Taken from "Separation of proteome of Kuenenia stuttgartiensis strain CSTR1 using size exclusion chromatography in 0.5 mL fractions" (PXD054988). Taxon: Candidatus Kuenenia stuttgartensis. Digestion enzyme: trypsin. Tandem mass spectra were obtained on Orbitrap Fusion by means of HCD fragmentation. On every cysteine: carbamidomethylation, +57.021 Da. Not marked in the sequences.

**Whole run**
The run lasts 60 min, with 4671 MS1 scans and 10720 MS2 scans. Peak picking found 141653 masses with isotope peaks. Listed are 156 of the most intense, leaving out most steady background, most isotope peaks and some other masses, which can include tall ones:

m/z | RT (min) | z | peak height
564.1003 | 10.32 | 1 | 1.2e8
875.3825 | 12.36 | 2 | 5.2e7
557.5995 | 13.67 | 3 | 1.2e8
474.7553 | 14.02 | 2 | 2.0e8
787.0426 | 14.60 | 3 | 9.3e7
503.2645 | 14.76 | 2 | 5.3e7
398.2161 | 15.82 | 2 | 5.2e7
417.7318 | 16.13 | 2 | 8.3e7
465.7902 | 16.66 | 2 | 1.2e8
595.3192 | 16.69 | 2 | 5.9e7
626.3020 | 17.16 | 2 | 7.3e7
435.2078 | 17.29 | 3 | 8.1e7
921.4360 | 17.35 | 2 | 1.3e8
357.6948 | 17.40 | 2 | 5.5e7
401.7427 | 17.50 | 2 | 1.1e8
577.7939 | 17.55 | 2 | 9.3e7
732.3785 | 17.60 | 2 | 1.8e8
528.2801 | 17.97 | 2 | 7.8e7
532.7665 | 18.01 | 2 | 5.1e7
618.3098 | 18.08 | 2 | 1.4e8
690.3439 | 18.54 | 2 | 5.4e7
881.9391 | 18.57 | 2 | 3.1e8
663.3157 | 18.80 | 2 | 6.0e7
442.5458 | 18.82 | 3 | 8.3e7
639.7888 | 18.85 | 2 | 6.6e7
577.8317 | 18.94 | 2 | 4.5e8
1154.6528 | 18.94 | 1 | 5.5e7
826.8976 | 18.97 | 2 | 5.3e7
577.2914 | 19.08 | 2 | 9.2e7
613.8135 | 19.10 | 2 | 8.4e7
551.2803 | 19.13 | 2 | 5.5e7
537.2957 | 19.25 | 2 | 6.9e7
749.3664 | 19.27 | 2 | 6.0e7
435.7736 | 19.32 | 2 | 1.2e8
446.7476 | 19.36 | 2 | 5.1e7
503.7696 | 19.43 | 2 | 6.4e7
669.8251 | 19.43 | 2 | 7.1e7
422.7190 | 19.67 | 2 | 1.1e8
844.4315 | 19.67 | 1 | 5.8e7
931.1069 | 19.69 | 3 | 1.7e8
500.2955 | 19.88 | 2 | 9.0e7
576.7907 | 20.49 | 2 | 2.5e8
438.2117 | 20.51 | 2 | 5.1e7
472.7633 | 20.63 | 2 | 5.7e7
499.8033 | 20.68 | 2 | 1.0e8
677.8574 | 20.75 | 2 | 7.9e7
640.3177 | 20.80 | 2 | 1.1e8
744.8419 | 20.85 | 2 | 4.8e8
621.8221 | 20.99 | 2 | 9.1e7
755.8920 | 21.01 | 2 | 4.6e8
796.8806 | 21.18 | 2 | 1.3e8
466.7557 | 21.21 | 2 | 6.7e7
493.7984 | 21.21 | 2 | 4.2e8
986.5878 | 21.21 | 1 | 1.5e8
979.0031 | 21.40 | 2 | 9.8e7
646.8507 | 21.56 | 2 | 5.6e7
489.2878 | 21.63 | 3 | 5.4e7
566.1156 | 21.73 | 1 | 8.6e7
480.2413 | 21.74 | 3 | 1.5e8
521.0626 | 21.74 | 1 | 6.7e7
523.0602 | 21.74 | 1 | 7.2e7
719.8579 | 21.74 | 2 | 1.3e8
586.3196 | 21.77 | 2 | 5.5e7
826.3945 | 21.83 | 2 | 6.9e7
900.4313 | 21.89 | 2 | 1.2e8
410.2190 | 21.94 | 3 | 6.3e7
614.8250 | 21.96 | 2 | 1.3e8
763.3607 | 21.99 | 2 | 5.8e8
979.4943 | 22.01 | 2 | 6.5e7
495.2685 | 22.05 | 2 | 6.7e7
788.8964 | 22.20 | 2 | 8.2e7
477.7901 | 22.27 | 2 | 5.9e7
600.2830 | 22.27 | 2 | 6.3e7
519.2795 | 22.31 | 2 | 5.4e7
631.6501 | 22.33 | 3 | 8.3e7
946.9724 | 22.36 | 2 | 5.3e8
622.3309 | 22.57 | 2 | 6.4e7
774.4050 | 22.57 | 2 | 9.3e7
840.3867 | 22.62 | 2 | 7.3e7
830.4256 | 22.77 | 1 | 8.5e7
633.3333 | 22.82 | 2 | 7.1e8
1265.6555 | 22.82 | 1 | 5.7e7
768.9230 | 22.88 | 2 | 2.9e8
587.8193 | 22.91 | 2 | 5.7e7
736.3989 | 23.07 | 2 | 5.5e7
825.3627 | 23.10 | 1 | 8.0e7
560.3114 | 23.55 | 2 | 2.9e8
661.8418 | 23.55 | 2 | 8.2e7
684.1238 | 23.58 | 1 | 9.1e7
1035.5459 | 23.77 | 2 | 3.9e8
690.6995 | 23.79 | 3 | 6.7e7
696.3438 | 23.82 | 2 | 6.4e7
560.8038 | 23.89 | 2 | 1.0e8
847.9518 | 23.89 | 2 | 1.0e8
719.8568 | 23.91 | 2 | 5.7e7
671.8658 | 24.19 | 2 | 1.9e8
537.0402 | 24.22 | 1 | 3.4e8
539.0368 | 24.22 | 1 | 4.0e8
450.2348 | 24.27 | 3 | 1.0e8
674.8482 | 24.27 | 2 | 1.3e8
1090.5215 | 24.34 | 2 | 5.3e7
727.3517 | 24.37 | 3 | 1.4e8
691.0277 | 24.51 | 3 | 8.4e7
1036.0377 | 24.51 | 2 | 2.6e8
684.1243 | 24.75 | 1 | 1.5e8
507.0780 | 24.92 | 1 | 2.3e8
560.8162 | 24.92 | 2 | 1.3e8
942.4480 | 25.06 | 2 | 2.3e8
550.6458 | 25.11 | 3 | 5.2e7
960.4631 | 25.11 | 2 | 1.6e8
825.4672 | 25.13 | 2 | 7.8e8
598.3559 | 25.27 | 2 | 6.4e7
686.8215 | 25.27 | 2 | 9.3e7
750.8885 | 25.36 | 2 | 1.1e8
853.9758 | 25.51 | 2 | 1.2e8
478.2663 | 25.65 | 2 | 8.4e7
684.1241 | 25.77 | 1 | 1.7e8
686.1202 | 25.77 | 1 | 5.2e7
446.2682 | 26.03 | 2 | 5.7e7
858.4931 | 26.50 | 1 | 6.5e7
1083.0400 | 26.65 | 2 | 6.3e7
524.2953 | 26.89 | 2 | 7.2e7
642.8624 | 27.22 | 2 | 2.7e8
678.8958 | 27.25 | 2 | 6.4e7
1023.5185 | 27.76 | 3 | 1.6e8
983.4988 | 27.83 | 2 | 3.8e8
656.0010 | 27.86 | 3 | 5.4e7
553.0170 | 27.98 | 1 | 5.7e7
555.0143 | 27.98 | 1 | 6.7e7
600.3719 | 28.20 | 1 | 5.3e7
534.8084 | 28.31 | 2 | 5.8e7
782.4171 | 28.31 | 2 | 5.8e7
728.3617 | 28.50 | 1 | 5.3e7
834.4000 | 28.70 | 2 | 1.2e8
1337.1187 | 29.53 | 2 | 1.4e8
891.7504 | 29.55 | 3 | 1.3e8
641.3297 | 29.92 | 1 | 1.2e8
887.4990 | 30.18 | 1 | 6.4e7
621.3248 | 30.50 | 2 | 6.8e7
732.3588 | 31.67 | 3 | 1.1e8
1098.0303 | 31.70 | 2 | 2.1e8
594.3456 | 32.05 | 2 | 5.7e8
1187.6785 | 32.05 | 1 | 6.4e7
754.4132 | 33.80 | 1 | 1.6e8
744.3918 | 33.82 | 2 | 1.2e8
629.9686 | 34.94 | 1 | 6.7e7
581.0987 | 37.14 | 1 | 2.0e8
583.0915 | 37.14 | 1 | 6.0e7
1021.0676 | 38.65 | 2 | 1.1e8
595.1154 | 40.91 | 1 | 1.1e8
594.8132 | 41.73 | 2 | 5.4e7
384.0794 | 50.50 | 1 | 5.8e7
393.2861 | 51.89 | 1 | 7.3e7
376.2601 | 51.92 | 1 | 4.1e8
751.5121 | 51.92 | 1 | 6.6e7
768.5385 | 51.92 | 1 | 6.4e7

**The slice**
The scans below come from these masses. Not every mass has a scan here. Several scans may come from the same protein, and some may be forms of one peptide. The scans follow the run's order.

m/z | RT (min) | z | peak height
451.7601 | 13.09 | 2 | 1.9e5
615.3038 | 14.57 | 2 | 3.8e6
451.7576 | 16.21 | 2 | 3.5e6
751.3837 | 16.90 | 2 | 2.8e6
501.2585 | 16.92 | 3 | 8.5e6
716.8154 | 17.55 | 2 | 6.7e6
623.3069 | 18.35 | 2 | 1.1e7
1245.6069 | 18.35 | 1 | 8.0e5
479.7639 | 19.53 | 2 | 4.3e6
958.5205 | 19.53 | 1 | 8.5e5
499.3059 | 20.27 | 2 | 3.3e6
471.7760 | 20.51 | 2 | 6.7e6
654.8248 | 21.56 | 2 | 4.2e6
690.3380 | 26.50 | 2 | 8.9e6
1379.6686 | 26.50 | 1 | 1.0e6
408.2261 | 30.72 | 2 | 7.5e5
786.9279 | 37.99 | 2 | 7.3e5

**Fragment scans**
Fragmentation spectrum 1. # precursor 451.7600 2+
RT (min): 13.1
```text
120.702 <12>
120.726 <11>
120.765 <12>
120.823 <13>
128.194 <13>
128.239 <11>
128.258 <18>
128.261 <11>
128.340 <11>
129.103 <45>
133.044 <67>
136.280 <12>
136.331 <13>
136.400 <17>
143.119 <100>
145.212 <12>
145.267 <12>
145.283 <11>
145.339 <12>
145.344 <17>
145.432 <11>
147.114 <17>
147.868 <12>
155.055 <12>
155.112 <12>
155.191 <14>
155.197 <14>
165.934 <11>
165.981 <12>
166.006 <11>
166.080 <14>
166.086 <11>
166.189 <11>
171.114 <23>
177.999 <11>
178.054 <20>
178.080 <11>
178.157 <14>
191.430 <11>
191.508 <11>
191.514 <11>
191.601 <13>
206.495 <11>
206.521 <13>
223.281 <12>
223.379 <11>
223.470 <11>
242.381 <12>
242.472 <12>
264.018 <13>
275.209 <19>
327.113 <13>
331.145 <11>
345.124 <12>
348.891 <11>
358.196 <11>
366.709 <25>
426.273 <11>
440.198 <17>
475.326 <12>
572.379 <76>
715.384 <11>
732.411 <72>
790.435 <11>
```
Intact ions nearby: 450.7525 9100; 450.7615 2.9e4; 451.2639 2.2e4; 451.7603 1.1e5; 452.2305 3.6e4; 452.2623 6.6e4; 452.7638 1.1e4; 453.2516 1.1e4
Peak labels:
y1+: 147.11
y2+: 275.21
y4+: 475.33
y5+: 572.38
y6+: 732.41
y6++: 366.71
b2+: 171.11
b3+: 331.15
y1-H2O+: 129.10
y6-NH3+: 715.38
y6-NH3++: 358.20
a2+: 143.12
internal-CPS-H2O: 327.11
internal-CPS: 345.12
internal-PSIK: 426.27
imm(C(cam)): 133.04
Shortlist: {"AVCPSIKK": "75%"}

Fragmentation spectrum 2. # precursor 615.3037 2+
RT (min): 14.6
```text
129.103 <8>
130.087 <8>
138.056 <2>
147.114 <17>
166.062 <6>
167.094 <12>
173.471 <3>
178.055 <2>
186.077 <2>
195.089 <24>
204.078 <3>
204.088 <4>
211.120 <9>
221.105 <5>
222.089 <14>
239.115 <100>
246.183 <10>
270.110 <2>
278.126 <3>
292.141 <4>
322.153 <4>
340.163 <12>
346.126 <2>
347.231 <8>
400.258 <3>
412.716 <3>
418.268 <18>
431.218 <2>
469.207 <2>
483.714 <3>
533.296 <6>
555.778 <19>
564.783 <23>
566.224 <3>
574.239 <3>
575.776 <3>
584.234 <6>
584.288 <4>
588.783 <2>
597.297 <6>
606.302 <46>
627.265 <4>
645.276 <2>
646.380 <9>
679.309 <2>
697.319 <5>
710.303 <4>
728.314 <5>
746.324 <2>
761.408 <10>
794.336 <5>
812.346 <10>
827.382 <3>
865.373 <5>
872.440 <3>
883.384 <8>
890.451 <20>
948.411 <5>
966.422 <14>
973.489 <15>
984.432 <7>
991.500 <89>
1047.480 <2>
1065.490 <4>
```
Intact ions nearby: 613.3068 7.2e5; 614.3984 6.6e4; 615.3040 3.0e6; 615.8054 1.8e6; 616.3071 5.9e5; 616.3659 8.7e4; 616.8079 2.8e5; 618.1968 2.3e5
Peak labels:
y1+: 147.11
y2+: 246.18
y3+: 347.23
y4+: 418.27
y5+: 533.30
y6+: 646.38
y7+: 761.41
y8+: 890.45
y9+: 991.50
y10++: 564.78
b2+: 239.12
b3+: 340.16
b4+: 469.21
b5+: 584.23
b6+: 697.32
b7+: 812.35
b8+: 883.38
b9+: 984.43
y1-H2O+: 129.10
y1-NH3+: 130.09
y4-H2O+: 400.26
y8-H2O+: 872.44
y9-H2O+: 973.49
y10-H2O++: 555.78
b2-H2O+: 221.11
b3-H2O+: 322.15
b5-H2O+: 566.22
b6-H2O+: 679.31
b7-H2O+: 794.34
b8-H2O+: 865.37
b9-H2O+: 966.42
b9-H2O++: 483.71
b10-H2O+: 1065.49
a2+: 211.12
precursor-H2O++: 606.30
internal-TED: 346.13
Shortlist: {"THTEDIDATVK": "99%"}

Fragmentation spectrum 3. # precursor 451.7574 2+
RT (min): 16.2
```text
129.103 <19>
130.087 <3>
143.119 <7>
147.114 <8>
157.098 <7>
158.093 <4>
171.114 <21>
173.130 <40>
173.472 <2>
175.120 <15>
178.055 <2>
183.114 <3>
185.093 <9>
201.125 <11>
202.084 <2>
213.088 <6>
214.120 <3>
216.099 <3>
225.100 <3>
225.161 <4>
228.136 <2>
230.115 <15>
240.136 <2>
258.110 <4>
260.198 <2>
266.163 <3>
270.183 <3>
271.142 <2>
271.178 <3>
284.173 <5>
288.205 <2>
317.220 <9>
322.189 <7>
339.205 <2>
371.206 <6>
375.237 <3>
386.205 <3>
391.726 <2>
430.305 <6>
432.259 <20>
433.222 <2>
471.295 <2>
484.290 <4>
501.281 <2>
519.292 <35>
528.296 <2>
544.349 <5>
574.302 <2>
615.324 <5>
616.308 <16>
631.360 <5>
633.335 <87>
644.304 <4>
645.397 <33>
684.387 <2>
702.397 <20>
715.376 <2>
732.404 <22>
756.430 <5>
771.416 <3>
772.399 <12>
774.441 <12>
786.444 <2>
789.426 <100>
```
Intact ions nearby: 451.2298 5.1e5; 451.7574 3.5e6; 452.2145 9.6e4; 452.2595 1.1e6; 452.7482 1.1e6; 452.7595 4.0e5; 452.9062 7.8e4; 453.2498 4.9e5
Peak labels:
y1+: 175.12
y2+: 288.21
y3+: 375.24
y4+: 432.26
y5+: 519.29
y6+: 633.34
y7+: 732.40
y8+: 789.43
b2+: 171.11
b3+: 270.18
y1-NH3+: 158.09
y2-NH3+: 271.18
y5-H2O+: 501.28
y6-H2O+: 615.32
y6-NH3+: 616.31
y7-NH3+: 715.38
y8-H2O+: 771.42
y8-NH3+: 772.40
a2+: 143.12
internal-GV-CO: 129.10
internal-GV: 157.10
internal-SI-CO: 173.13
internal-SI-H2O: 183.11
internal-SI: 201.13
internal-NS: 202.08
internal-VN: 214.12
internal-GVN: 271.14
Shortlist: {"IGVNSGSIR": "99%"}

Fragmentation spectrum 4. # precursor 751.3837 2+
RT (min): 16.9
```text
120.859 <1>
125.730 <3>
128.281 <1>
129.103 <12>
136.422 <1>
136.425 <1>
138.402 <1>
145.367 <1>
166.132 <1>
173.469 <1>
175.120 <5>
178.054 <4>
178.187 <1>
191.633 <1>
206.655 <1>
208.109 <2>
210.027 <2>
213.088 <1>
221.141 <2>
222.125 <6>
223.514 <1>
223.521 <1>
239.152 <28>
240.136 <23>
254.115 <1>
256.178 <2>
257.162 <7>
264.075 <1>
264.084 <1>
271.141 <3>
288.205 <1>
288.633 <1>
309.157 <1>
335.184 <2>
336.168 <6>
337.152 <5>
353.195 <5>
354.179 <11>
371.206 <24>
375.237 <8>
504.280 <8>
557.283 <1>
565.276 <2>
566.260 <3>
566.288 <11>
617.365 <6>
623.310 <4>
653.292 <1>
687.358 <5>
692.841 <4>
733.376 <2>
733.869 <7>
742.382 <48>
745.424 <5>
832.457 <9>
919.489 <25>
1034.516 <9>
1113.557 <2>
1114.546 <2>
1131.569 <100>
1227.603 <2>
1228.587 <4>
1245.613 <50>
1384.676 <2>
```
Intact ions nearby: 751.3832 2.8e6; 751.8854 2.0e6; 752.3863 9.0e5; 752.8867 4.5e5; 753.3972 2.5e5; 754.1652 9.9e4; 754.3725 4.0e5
Peak labels:
y1+: 175.12
y2+: 288.21
y3+: 375.24
y4+: 504.28
y5+: 617.37
y6+: 745.42
y7+: 832.46
y8+: 919.49
y9+: 1034.52
y10+: 1131.57
y10++: 566.29
y11+: 1245.61
y11++: 623.31
y12++: 687.36
b2+: 257.16
b3+: 371.21
y10-H2O+: 1113.56
y10-NH3+: 1114.55
y10-H2O++: 557.28
y11-H2O+: 1227.60
y11-NH3+: 1228.59
b2-H2O+: 239.15
b2-NH3+: 240.14
b3-H2O+: 353.20
b3-NH3+: 354.18
b5-H2O+: 565.28
b5-NH3+: 566.26
b6-NH3+: 653.29
precursor-H2O++: 742.38
internal-PD: 213.09
Shortlist: {"QKNPDSSQIESLR": "99%"}

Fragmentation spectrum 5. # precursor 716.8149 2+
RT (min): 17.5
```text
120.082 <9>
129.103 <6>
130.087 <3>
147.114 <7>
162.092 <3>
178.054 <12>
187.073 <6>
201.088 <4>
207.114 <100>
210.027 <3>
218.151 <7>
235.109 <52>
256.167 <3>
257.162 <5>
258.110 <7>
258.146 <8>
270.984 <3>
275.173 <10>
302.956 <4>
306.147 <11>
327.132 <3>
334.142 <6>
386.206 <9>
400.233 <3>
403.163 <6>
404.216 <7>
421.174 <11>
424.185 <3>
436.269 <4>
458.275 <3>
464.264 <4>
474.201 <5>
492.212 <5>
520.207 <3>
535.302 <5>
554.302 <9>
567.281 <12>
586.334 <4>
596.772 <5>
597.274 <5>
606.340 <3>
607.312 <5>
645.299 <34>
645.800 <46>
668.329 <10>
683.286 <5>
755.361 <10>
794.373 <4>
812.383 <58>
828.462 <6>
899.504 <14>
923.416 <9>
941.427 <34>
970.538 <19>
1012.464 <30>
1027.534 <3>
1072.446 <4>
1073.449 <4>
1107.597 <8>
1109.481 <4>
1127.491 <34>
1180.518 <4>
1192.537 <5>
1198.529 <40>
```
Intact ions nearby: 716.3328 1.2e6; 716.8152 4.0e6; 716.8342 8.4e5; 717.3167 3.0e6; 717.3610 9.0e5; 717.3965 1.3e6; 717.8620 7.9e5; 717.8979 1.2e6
Peak labels:
y1+: 147.11
y2+: 275.17
y3+: 404.22
y4+: 567.28
y5+: 668.33
y6+: 755.36
y7+: 812.38
y8+: 941.43
y9+: 1012.46
y10+: 1127.49
y11+: 1198.53
b2+: 235.11
b3+: 306.15
b4+: 421.17
b5+: 492.21
y1-H2O+: 129.10
y1-NH3+: 130.09
y2-H2O+: 257.16
y2-NH3+: 258.15
y3-H2O+: 386.21
y7-H2O+: 794.37
y8-H2O+: 923.42
y10-H2O+: 1109.48
y11-H2O+: 1180.52
b4-H2O+: 403.16
b5-H2O+: 474.20
a2+: 207.11
internal-AD: 187.07
internal-AE: 201.09
internal-EQ: 258.11
internal-FAD: 334.14
imm(F): 120.08
Shortlist: {"SFADAEGSTYEQK": "99%"}
Another precursor seems to contribute: LAAAHAALEQPVSR (2+), giving b3+ 256.17, y4+ 458.28, b5+ 464.26, b6+ 535.30, y5+ 586.33, b7+ 606.34, y7+ 828.46, y8+ 899.50, y9+ 970.54, y10+ 1107.60

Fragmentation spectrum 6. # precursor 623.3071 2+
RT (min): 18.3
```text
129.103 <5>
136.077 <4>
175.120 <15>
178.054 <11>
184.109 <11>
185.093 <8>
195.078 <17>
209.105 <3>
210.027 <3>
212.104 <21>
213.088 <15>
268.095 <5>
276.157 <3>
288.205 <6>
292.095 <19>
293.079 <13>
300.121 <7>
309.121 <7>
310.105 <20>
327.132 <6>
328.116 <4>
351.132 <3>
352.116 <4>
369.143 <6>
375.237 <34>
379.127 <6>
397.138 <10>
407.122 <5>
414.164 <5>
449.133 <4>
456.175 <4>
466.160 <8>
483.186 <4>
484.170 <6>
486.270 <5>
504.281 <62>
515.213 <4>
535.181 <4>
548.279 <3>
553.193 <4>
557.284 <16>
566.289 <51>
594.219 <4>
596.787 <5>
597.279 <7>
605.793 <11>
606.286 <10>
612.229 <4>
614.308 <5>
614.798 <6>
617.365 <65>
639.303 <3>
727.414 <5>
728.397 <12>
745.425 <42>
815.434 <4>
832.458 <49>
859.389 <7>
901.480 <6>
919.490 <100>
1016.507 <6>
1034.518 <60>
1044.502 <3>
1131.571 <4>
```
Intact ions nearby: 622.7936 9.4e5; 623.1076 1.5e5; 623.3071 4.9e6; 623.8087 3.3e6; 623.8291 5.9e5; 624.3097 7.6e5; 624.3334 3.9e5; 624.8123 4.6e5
Compared with scan 4, the neutral mass is about 256.15 Da lighter. The peaks in common include that scan's y4+, y5+, y6+, y7+, y8+, y9+, y10+ and y10++.
Peak labels:
y1+: 175.12
y2+: 288.21
y3+: 375.24
y4+: 504.28
y5+: 617.37
y6+: 745.43
y7+: 832.46
y8+: 919.49
y9+: 1034.52
y10+: 1131.57
y10++: 566.29
b2+: 212.10
b3+: 327.13
b4+: 414.16
y4-H2O+: 486.27
y6-H2O+: 727.41
y6-NH3+: 728.40
y7-NH3+: 815.43
y8-H2O+: 901.48
y9-H2O+: 1016.51
y10-H2O++: 557.28
b2-NH3+: 195.08
b3-H2O+: 309.12
b3-NH3+: 310.11
b4-NH3+: 397.14
b5-H2O+: 483.19
b5-NH3+: 484.17
b6-NH3+: 612.23
a2+: 184.11
precursor-H2O++: 614.31
precursor-NH3++: 614.80
internal-PD-CO: 185.09
internal-PD: 213.09
internal-PDS: 300.12
internal-PDSSQ: 515.21
Shortlist: {"NPDSSQIESLR": "99%"}

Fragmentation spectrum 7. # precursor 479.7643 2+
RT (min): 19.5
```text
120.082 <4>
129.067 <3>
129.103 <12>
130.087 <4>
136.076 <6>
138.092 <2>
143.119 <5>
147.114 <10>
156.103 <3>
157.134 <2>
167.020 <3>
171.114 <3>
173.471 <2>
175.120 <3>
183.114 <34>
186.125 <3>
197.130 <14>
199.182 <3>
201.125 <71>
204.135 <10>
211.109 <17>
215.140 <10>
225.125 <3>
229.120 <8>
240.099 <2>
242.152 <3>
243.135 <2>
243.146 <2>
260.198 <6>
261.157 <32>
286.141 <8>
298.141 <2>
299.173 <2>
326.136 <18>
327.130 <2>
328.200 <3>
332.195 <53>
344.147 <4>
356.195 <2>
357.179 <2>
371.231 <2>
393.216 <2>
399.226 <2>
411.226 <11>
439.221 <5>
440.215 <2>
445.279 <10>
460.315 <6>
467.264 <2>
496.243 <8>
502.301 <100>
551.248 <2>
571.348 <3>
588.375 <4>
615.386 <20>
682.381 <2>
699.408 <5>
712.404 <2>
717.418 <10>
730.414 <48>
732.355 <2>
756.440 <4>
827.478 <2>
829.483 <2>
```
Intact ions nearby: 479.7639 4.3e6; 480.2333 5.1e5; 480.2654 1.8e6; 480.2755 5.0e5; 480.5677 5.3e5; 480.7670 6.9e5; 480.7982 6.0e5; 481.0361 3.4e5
Peak labels:
y1+: 147.11
y2+: 204.14
y3+: 261.16
y4+: 332.20
y5+: 445.28
y6+: 502.30
y7+: 615.39
y8+: 730.41
y9+: 829.48
b2+: 229.12
b3+: 344.15
y1-H2O+: 129.10
y1-NH3+: 130.09
y2-H2O+: 186.13
y3-H2O+: 243.15
y8-H2O+: 712.40
b2-H2O+: 211.11
b3-H2O+: 326.14
b4-H2O+: 439.22
b5-H2O+: 496.24
a2+: 201.13
internal-AG: 129.07
internal-IG-CO: 143.12
internal-IG: 171.11
internal-GIA: 242.15
internal-DIG: 286.14
internal-GIAG: 299.17
internal-DIGI: 399.23
Shortlist: {"EVDIGIAGGK": "99%"}

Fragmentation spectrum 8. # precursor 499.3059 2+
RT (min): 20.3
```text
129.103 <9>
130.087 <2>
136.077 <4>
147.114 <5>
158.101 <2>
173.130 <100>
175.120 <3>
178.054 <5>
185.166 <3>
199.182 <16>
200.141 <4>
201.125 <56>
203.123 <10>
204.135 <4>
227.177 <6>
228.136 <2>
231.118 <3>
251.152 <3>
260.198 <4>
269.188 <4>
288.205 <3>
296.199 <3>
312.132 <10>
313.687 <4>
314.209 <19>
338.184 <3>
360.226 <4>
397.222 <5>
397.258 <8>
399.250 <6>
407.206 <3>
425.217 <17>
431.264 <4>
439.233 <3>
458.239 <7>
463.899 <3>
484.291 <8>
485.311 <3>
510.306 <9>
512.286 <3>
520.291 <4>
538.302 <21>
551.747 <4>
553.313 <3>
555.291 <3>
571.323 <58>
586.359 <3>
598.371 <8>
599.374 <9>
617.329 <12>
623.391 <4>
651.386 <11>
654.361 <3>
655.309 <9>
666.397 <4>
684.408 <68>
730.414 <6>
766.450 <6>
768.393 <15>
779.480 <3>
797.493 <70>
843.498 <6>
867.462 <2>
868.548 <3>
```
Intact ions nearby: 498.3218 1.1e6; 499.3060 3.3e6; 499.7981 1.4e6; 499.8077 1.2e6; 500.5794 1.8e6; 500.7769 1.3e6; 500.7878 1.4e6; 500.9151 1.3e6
Peak labels:
y1+: 147.11
y2+: 260.20
y3+: 397.26
y4+: 484.29
y5+: 571.32
y6+: 684.41
y7+: 797.49
y7++: 399.25
b2+: 201.13
b3+: 314.21
y1-H2O+: 129.10
y1-NH3+: 130.09
y5-H2O+: 553.31
y6-H2O+: 666.40
y7-H2O+: 779.48
b3-H2O+: 296.20
a2+: 173.13
internal-LL-CO: 199.18
internal-LL: 227.18
internal-HI: 251.15
internal-SSH: 312.13
internal-SHI: 338.18
internal-LSSH: 425.22
Shortlist: {"SLLLSSHIK": "99%"}

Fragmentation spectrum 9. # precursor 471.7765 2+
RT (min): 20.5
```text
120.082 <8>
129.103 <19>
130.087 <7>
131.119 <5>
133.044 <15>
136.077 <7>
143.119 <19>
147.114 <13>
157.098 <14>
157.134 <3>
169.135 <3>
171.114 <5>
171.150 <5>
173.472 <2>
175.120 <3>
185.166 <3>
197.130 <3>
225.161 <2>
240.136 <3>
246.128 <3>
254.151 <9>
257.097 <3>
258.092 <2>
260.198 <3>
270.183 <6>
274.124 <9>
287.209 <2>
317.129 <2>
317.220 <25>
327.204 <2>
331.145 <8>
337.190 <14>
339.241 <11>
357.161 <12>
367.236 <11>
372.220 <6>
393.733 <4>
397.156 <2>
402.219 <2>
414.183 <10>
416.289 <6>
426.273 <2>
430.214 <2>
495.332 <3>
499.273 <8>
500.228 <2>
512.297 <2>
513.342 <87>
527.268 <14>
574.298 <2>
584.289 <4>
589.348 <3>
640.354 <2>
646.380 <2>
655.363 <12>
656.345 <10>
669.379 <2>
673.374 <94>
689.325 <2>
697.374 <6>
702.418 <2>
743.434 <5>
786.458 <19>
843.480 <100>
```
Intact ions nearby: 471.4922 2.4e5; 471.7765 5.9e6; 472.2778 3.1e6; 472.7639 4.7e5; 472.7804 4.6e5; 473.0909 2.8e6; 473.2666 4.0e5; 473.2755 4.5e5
Peak labels:
y1+: 147.11
y2+: 260.20
y3+: 317.22
y4+: 416.29
y5+: 513.34
y6+: 673.37
y6++: 337.19
y7+: 786.46
y7++: 393.73
y8+: 843.48
b2+: 157.10
b3+: 270.18
b4+: 430.21
b5+: 527.27
y1-NH3+: 130.09
y6-NH3+: 656.35
a2+: 129.10
a4+: 402.22
a5+: 499.27
internal-GI-CO: 143.12
internal-PV-CO: 169.14
internal-GI: 171.11
internal-PV: 197.13
internal-IC-CO: 246.13
internal-PVG: 254.15
internal-CP: 258.09
internal-IC: 274.12
internal-GIC: 331.15
internal-CPV: 357.16
internal-PVGI: 367.24
internal-CPVG: 414.18
imm(C(cam)): 133.04
Shortlist: {"VGICPVGIK": "99%"}

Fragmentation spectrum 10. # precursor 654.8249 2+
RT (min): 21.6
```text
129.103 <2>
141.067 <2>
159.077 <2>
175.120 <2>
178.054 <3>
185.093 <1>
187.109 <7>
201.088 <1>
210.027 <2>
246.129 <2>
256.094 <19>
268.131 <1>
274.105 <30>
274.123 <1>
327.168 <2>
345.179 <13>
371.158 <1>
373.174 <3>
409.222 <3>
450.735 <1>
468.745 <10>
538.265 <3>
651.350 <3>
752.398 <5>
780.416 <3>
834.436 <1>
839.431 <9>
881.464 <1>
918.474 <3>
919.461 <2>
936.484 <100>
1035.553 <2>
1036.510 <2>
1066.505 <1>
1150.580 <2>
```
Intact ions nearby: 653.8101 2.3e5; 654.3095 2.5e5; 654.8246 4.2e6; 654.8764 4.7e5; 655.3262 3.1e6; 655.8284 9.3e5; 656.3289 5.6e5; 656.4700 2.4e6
Peak labels:
y1+: 175.12
y3+: 409.22
y4+: 538.27
y5+: 651.35
y6+: 752.40
y7+: 839.43
y8+: 936.48
y8++: 468.75
y9+: 1035.55
y10+: 1150.58
b2+: 159.08
b3+: 274.11
b4+: 373.17
y8-H2O+: 918.47
y8-NH3+: 919.46
b2-H2O+: 141.07
b3-H2O+: 256.09
a4+: 345.18
internal-PS: 185.09
internal-EA: 201.09
Shortlist: {"ASDVPSTLEAYR": "99%"}

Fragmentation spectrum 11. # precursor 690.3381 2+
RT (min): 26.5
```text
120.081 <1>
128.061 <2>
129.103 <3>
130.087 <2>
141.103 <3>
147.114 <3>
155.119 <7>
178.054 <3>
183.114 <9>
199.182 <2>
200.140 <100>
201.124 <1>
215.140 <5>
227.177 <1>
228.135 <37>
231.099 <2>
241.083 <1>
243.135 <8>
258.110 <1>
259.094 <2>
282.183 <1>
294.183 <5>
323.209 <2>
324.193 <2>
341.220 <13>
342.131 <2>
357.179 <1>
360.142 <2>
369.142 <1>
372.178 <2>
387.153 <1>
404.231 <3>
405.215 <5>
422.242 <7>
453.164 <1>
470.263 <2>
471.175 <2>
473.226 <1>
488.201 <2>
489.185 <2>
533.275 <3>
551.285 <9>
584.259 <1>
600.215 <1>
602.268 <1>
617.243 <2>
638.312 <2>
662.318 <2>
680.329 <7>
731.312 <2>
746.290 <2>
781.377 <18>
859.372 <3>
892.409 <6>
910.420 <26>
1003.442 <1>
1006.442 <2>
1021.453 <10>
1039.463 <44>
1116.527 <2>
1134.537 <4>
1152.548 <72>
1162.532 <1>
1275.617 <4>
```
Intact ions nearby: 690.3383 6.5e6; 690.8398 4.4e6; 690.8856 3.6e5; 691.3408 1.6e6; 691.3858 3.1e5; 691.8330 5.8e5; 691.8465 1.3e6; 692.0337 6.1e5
Peak labels:
y1+: 147.11
y2+: 294.18
y3+: 422.24
y4+: 551.29
y5+: 680.33
y6+: 781.38
y7+: 910.42
y8+: 1039.46
y9+: 1152.55
b2+: 228.14
b3+: 341.22
b4+: 470.26
y1-H2O+: 129.10
y1-NH3+: 130.09
y3-H2O+: 404.23
y3-NH3+: 405.22
y4-H2O+: 533.28
y5-H2O+: 662.32
y7-H2O+: 892.41
y8-H2O+: 1021.45
y9-H2O+: 1134.54
b3-H2O+: 323.21
b3-NH3+: 324.19
a2+: 200.14
internal-IL-CO: 199.18
internal-LE-CO: 215.14
internal-IL: 227.18
internal-ET: 231.10
internal-EE-H2O: 241.08
internal-LE: 243.14
internal-EQ: 258.11
internal-EE: 259.09
internal-EET-H2O: 342.13
internal-EET: 360.14
internal-EEQ-H2O: 369.14
internal-LEE: 372.18
internal-EEQ: 387.15
internal-LEET: 473.23
internal-TEEQ: 488.20
internal-EETE: 489.19
imm(F): 120.08
Shortlist: {"NILEETEEQFK": "99%"}

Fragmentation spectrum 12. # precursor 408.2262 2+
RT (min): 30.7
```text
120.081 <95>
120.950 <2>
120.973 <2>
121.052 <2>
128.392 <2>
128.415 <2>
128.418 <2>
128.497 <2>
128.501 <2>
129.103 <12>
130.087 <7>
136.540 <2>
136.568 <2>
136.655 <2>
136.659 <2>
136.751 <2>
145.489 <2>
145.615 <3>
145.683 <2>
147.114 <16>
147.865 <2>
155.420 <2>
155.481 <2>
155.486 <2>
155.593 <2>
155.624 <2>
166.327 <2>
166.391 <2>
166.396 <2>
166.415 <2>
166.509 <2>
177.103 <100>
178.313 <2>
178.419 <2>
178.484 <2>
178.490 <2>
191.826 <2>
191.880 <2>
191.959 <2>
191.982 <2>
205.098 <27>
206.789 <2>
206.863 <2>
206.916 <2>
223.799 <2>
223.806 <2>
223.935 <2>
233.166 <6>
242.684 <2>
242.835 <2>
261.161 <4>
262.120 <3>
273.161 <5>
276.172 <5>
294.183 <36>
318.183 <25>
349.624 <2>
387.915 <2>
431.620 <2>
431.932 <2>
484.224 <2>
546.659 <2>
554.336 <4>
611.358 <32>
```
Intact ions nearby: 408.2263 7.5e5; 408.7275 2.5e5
Peak labels:
y1+: 147.11
y2+: 294.18
y4+: 554.34
y5+: 611.36
b2+: 205.10
b3+: 262.12
y1-H2O+: 129.10
y1-NH3+: 130.09
y2-H2O+: 276.17
a2+: 177.10
internal-FL-CO: 233.17
internal-FL: 261.16
internal-GFL: 318.18
imm(F): 120.08
Shortlist: {"GFGFLFK": "75%"}

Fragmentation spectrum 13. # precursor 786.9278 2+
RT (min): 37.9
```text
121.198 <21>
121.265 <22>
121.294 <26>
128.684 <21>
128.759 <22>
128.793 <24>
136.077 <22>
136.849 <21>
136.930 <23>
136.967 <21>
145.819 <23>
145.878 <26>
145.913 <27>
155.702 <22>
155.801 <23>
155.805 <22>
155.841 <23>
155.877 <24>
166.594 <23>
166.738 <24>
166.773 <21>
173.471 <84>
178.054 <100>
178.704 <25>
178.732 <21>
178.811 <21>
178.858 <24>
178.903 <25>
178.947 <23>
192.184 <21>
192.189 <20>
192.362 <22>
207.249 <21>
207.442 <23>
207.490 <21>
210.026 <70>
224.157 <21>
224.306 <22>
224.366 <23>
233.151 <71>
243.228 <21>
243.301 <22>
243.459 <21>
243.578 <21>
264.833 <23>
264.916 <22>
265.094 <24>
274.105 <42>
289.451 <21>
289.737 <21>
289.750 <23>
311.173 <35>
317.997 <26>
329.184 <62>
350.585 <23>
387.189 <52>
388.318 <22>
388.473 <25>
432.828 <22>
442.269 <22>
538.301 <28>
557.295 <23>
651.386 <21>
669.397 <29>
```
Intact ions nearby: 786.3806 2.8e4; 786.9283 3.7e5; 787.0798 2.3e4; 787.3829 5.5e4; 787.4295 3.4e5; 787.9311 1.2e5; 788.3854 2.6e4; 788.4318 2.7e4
Peak labels:
y2+: 233.15
b4+: 329.18
b5+: 442.27
b8+: 669.40
y4-H2O+: 387.19
y6-H2O+: 557.30
b4-H2O+: 311.17
b7-H2O+: 538.30
b8-H2O+: 651.39
Shortlist: {"SAIGIGGLLSEGIGDTL": "65%"}

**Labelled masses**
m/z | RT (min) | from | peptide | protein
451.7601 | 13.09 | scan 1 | AVCPSIKK (uncertain) | Uncharacterized protein (Q1Q4S1), if the peptide is right
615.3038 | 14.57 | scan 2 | THTEDIDATVK | AarC
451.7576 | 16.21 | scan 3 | IGVNSGSIR | AarC
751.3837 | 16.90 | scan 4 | QKNPDSSQIESLR | Uncharacterized protein (Q1Q4S1)
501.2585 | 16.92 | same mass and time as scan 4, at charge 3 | QKNPDSSQIESLR | Uncharacterized protein (Q1Q4S1)
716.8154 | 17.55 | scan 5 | SFADAEGSTYEQK | DUF2959 domain-containing protein (Q1PXR2)
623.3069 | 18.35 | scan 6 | NPDSSQIESLR | Uncharacterized protein (Q1Q4S1)
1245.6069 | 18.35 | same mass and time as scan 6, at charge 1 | NPDSSQIESLR | Uncharacterized protein (Q1Q4S1)
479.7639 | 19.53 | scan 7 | EVDIGIAGGK | AarC
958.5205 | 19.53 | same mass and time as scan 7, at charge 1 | EVDIGIAGGK | AarC
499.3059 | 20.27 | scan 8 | SLLLSSHIK | DUF2959 domain-containing protein (Q1PXR2)
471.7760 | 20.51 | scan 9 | VGICPVGIK | Uncharacterized protein (Q1Q4S1)
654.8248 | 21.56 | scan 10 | ASDVPSTLEAYR | AarC
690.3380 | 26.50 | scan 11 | NILEETEEQFK | DUF2959 domain-containing protein (Q1PXR2)
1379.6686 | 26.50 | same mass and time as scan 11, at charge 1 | NILEETEEQFK | DUF2959 domain-containing protein (Q1PXR2)
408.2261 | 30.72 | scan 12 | GFGFLFK (uncertain) | AarC, if the peptide is right
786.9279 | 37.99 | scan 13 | SAIGIGGLLSEGIGDTL (uncertain) | AarC, if the peptide is right

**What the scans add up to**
- Scans 2, 3, 7 and 10: 4 peptides of 4-hydroxy-3-methylbut-2-en-1-yl diphosphate synthase (flavodoxin) (AarC, Q1PZ18, Kuenenia stuttgartiensis). These scans cover residues 31-41, 129-137, 174-185 and 308-317 of its 349 residues. Scans 12 and 13 may belong here too.
- Scans 4, 6 and 9: 3 peptides of Uncharacterized protein (KsCSTR_32160, Q1Q4S1, Kuenenia stuttgartiensis). These scans cover residues 11-19 and 42-54 of its 77 residues. Scan 1 may belong here too.
- Scans 5, 8 and 11: 3 peptides of DUF2959 domain-containing protein (kustd2086, Q1PXR2, Kuenenia stuttgartiensis). These scans cover residues 65-75, 83-95 and 110-118 of its 232 residues.